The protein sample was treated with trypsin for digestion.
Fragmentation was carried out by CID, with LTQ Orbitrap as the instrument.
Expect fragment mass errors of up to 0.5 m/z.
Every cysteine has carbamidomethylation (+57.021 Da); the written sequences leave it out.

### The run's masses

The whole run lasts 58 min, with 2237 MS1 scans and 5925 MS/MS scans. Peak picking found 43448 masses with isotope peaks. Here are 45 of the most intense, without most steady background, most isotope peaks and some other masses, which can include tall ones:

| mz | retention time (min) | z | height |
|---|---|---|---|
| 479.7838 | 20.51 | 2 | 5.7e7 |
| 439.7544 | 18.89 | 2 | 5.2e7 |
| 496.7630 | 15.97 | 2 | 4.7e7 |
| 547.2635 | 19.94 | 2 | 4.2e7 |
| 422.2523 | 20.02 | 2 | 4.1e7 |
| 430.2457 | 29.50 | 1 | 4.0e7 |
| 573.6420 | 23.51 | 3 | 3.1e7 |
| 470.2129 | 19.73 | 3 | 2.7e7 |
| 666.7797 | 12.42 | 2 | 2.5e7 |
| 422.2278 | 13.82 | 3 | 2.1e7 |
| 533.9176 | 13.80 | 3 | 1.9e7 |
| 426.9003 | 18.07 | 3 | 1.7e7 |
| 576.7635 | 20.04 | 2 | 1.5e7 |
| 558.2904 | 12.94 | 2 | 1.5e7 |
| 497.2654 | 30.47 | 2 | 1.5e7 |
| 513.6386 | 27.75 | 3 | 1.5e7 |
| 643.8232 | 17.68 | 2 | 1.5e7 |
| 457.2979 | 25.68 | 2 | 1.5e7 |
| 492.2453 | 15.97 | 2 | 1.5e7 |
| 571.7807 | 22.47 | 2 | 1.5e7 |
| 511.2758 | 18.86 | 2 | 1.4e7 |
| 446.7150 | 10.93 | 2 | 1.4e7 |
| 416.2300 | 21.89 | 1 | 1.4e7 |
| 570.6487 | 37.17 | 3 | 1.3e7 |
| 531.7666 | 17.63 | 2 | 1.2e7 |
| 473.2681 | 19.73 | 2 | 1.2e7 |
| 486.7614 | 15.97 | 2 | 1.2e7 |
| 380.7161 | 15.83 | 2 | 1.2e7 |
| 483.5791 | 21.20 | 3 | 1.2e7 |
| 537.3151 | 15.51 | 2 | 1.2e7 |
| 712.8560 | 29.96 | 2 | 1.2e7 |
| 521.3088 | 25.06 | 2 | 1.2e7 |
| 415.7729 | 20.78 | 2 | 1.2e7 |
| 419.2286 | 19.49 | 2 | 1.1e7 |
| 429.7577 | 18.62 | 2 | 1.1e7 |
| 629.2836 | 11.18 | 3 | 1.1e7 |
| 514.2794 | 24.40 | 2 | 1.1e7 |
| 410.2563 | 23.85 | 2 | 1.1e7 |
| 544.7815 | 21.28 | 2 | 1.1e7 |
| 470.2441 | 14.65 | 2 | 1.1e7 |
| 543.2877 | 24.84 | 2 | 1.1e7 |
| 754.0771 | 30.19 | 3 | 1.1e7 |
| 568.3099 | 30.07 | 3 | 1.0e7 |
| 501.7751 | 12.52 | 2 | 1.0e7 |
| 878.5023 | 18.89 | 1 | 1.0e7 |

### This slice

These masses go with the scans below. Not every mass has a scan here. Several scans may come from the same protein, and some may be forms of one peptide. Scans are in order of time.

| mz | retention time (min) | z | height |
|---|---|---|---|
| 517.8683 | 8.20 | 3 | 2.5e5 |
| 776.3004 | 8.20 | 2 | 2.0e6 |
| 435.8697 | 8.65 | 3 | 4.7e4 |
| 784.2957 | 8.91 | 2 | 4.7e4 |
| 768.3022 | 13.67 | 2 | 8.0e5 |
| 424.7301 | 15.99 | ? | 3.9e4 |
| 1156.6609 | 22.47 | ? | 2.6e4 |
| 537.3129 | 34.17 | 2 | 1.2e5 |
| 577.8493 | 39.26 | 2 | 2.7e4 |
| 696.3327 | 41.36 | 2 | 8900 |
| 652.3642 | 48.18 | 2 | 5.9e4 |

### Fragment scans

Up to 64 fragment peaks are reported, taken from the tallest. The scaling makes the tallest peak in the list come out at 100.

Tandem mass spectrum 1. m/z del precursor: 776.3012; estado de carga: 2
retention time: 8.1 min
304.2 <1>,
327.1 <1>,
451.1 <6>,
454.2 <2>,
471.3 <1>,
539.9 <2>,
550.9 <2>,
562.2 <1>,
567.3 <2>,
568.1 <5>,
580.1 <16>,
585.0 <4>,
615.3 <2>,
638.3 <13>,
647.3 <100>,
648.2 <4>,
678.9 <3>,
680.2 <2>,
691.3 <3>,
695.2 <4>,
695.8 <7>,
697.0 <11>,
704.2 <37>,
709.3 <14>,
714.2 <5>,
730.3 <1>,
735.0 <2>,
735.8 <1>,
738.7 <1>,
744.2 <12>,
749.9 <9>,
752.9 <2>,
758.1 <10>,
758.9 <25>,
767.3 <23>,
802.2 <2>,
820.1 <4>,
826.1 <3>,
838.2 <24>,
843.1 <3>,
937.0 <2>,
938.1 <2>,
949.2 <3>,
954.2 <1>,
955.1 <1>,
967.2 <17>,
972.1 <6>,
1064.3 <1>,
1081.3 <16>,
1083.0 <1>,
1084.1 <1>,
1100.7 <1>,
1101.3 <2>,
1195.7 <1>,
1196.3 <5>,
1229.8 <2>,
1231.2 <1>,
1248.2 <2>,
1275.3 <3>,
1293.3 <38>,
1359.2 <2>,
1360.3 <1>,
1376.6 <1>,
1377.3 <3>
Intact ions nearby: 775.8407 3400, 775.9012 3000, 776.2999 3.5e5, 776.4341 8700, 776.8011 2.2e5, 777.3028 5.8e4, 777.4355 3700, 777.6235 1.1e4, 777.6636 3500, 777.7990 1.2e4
Best candidate: GSNPDNEEEEM[Oxidation]ER, 99%
Peak assignments: {"451.1": "y3", "454.2": "b5-NH3", "568.1": "b6-NH3", "580.1": "y4", "585.0": "b6", "638.3": "y10-H2O^2", "647.3": "y10^2", "691.3": "y5-H2O", "695.2": "y11-H2O^2", "697.0": "b7-NH3", "704.2": "y11^2", "709.3": "y5", "714.2": "b7", "767.3": "precursor-H2O^2", "826.1": "b8-NH3", "838.2": "y6", "843.1": "b8", "949.2": "y7-H2O", "967.2": "y7", "972.1": "b9", "1081.3": "y8", "1101.3": "b10", "1196.3": "y9", "1275.3": "y10-H2O", "1293.3": "y10", "1377.3": "b12"}

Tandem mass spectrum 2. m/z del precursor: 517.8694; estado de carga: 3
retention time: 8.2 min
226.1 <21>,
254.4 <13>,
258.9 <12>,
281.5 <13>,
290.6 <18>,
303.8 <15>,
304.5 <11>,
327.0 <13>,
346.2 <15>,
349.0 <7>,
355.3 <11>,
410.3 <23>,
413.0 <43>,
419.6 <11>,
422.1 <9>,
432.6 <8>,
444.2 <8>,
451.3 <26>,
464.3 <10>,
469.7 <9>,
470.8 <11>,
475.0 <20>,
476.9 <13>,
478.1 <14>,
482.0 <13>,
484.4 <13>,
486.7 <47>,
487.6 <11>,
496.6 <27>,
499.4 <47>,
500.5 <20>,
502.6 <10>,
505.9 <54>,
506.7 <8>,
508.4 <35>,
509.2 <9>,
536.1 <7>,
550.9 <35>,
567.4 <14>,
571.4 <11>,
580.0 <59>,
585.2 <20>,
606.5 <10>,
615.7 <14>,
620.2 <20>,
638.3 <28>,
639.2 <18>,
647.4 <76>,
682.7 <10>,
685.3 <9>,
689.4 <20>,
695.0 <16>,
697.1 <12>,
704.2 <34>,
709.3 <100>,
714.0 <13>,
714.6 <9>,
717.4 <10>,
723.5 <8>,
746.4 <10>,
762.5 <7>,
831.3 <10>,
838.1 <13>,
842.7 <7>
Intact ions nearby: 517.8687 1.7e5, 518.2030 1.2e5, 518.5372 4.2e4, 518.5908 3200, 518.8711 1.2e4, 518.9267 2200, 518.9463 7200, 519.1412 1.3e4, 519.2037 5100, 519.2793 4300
The same neutral mass as scan 1, at another charge and at about the same time. Recurring here: scan 1's b6, y3, y4, y5, y10^2 and y11^2.
Best candidate: GSNPDNEEEEM[Oxidation]ER, 99%
Peak assignments: {"419.6": "y6^2", "422.1": "b8^2", "451.3": "y3", "484.4": "y7^2", "486.7": "b9^2", "550.9": "b10^2", "580.0": "y4", "585.2": "b6", "647.4": "y10^2", "689.4": "b12^2", "704.2": "y11^2", "709.3": "y5"}

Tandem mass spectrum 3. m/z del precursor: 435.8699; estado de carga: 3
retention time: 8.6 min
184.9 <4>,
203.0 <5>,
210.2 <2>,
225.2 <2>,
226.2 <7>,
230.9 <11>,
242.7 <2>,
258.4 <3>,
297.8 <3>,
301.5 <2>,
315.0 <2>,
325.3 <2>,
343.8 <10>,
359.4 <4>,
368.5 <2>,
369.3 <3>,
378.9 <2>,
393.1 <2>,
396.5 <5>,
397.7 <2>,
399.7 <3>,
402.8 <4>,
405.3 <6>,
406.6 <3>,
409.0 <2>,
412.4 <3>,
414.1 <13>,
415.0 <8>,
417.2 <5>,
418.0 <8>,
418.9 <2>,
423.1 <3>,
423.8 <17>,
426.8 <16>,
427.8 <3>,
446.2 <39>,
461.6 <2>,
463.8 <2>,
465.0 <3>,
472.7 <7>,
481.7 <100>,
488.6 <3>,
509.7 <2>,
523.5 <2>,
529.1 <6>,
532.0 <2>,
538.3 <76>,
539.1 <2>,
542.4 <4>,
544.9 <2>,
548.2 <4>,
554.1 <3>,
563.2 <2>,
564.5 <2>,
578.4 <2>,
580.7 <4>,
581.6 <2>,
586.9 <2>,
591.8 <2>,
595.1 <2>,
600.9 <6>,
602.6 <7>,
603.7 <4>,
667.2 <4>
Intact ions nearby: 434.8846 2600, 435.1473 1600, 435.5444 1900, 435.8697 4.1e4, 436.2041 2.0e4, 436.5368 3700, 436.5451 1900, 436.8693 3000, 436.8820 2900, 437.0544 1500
Best candidate: DDLASHTSSASSK, 95%
Peak assignments: {"230.9": "b2", "343.8": "b3", "414.1": "b8^2", "446.2": "y9^2", "481.7": "y10^2", "538.3": "y11^2", "667.2": "y7"}

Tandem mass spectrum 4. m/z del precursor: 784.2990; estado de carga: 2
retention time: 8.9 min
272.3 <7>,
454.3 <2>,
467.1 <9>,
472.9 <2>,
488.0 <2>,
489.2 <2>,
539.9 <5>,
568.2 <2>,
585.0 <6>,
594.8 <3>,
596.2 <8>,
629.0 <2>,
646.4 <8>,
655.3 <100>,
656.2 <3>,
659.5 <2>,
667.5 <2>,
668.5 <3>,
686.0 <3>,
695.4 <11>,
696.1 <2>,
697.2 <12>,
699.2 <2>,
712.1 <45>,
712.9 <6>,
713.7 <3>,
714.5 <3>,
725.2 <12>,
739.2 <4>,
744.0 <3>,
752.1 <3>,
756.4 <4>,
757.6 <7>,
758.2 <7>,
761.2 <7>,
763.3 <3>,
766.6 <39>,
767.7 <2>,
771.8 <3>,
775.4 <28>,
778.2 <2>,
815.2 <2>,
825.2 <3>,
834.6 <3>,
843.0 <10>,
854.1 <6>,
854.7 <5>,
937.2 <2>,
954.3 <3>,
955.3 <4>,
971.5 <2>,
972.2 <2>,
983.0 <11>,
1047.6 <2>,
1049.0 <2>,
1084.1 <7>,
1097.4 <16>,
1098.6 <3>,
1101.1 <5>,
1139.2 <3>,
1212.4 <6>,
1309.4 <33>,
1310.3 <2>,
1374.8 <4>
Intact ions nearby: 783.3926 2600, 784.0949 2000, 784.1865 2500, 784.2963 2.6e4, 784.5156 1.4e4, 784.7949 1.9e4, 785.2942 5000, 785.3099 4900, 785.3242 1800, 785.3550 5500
Against scan 1, the neutral mass is about 16.00 Da heavier. The peaks in common include scan 1's b6, b8 and b10. Moved by the same mass: that scan's y3 to 467.1, y4 to 596.2, y5 to 725.2, y6 to 854.1, y7 to 983.0.
Best candidate: GSNPDNEEEEM[Dioxidation]ER, 85%
Peak assignments: {"467.1": "y3", "585.0": "b6", "596.2": "y4", "646.4": "y10-H2O^2", "655.3": "y10^2", "696.1": "b7-H2O", "697.2": "b7-NH3", "712.1": "y11^2", "725.2": "y5", "775.4": "precursor-H2O^2", "825.2": "b8-H2O", "843.0": "b8", "854.1": "y6", "954.3": "b9-H2O", "955.3": "b9-NH3", "983.0": "y7", "1084.1": "b10-NH3", "1097.4": "y8", "1101.1": "b10", "1212.4": "y9", "1309.4": "y10", "1310.3": "y10 iso1"}

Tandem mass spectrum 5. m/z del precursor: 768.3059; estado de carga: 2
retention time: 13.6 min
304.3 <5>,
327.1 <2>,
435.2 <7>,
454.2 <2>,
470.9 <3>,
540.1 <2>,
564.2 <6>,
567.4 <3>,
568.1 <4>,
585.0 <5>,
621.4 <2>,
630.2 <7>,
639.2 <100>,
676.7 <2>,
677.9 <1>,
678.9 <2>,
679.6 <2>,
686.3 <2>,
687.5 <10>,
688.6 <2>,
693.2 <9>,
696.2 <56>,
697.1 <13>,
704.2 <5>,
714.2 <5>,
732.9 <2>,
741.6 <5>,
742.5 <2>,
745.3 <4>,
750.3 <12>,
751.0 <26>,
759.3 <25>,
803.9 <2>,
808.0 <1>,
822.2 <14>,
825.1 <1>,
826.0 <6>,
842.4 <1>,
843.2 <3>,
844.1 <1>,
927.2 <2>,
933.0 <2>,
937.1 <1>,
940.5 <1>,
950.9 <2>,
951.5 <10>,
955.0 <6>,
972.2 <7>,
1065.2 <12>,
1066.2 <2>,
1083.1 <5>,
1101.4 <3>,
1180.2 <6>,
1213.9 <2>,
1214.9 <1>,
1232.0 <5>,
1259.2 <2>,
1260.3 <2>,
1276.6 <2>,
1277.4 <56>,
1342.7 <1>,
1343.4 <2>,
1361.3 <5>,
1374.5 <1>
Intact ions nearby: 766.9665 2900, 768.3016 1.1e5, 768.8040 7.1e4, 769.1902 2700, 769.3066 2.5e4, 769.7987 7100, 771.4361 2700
Against scan 2, the neutral mass is about 15.99 Da lighter. Recurring here: that scan's b6. Shifted by that mass, divided by the ion's charge: that scan's y3 to 435.2, y4 to 564.2, y5 to 693.2, y10^2 to 639.2.
Best candidate: GSNPDNEEEEMER, 99%
Peak assignments: {"435.2": "y3", "564.2": "y4", "568.1": "b6-NH3", "585.0": "b6", "630.2": "y10-H2O^2", "639.2": "y10^2", "693.2": "y5", "696.2": "y11^2 or b7-H2O", "714.2": "b7", "759.3": "precursor-H2O^2", "822.2": "y6", "843.2": "b8", "844.1": "b8 iso1", "951.5": "y7", "972.2": "b9", "1065.2": "y8", "1066.2": "y8 iso1", "1101.4": "b10", "1180.2": "y9", "1260.3": "y10-NH3", "1277.4": "y10", "1343.4": "b12-H2O", "1361.3": "b12"}

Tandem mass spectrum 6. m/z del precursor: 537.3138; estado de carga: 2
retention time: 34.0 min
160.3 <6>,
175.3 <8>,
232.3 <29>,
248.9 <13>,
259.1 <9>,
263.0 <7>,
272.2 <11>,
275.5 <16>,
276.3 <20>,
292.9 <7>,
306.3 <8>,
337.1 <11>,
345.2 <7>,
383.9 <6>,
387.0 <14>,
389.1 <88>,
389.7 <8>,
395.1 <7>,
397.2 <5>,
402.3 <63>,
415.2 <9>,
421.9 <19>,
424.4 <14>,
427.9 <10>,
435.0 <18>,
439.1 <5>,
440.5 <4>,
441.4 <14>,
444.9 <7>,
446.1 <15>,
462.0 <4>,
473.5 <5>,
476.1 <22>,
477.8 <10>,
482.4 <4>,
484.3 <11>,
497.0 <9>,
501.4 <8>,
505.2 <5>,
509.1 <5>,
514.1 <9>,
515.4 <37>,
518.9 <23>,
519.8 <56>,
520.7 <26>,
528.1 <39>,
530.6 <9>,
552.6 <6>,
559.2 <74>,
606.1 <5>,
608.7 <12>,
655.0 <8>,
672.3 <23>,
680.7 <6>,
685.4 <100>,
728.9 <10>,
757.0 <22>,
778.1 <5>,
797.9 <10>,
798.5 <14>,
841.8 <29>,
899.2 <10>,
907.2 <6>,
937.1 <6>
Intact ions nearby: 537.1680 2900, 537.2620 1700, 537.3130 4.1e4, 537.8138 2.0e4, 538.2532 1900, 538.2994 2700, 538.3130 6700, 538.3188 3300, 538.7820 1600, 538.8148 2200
Best candidate: M[Oxidation]QLGIIGLGR, 99%
Peak assignments: {"175.3": "y1", "232.3": "y2", "259.1": "b2-NH3", "276.3": "b2", "345.2": "y3", "389.1": "b3", "402.3": "y4", "446.1": "b4", "515.4": "y5", "528.1": "precursor-H2O^2", "559.2": "b5", "672.3": "b6", "685.4": "y7", "798.5": "y8"}

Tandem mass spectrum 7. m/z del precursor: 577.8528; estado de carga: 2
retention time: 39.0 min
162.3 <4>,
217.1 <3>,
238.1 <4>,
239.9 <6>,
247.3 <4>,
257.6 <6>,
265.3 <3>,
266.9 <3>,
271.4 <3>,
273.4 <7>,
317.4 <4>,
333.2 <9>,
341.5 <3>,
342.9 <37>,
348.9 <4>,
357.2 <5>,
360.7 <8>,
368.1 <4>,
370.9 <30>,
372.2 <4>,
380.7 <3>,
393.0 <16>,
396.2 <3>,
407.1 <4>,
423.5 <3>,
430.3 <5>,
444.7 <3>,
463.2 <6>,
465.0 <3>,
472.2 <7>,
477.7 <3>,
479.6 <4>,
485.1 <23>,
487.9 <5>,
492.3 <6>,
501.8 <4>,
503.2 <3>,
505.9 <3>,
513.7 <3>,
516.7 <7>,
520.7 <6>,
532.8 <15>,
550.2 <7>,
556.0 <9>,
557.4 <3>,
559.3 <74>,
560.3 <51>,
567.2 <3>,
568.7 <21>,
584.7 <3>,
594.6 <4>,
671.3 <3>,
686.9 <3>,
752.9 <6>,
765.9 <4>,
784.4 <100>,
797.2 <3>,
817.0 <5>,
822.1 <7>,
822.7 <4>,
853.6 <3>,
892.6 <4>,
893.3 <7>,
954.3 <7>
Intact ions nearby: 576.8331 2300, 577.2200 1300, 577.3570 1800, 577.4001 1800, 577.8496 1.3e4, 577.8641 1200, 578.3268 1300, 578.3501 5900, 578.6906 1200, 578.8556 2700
Best candidate: none found

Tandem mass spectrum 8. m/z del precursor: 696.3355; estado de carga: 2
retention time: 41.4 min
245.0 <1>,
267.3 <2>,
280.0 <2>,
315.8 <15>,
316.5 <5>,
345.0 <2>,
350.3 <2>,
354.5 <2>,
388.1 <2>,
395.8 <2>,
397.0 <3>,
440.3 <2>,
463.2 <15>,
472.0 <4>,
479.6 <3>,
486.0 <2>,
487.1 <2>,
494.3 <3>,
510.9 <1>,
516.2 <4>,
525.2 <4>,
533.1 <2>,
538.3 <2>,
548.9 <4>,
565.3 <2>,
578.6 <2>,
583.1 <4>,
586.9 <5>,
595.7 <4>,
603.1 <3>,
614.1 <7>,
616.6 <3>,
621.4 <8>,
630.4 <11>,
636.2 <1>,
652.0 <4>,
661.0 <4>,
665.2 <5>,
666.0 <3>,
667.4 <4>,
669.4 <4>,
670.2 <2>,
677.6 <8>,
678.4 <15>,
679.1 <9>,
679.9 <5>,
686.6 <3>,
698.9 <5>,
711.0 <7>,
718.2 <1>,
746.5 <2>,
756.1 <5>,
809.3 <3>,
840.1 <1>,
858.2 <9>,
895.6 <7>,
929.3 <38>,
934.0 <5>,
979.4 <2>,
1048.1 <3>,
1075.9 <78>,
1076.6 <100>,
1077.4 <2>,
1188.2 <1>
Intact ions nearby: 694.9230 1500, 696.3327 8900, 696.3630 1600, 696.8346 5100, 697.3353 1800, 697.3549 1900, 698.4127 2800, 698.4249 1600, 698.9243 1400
Best candidate: ASHEASQFAFPSL, 90%
Peak assignments: {"315.8": "y3", "397.0": "a4", "463.2": "y4", "516.2": "y5-H2O", "583.1": "b6", "711.0": "b7", "809.3": "y7", "858.2": "b8", "929.3": "b9", "1076.6": "b10", "1077.4": "b10 iso1"}

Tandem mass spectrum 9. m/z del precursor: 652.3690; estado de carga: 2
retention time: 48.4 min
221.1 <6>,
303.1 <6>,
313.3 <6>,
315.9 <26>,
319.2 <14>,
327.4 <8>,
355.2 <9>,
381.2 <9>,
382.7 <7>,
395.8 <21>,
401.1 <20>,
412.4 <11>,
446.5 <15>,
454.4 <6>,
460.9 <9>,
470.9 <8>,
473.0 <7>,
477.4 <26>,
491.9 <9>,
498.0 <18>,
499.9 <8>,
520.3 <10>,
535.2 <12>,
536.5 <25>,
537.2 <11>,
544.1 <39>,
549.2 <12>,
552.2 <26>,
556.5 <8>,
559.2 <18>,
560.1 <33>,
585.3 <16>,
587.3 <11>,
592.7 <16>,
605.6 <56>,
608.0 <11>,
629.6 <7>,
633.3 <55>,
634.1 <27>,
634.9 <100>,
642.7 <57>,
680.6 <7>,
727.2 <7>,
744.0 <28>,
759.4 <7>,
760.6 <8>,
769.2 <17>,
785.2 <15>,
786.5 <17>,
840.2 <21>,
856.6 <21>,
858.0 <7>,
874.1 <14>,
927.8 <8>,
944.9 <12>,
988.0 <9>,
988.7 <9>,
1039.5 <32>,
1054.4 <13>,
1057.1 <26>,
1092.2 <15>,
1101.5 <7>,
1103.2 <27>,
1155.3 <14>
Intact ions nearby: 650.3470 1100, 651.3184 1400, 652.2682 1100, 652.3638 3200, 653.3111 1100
Best candidate: MGRTGGKGLSLAR, 45%; or SLDLDSIIAEVK as its M+1 isotope, 30%
Peak assignments (top candidate): {"401.1": "y8^2", "559.2": "y5", "560.1": "b6", "1101.5": "a12"}

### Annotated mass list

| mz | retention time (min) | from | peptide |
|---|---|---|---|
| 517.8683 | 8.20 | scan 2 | GSNPDNEEEEM[Oxidation]ER |
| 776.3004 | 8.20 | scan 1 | GSNPDNEEEEM[Oxidation]ER |
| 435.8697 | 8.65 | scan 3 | DDLASHTSSASSK |
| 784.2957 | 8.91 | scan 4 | GSNPDNEEEEM[Dioxidation]ER |
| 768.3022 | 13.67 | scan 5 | GSNPDNEEEEMER |
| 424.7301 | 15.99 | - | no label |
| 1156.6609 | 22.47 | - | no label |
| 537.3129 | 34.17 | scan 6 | M[Oxidation]QLGIIGLGR |
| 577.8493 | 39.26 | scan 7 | no label |
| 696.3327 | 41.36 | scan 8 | ASHEASQFAFPSL |
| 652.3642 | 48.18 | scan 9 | MGRTGGKGLSLAR (only a guess) |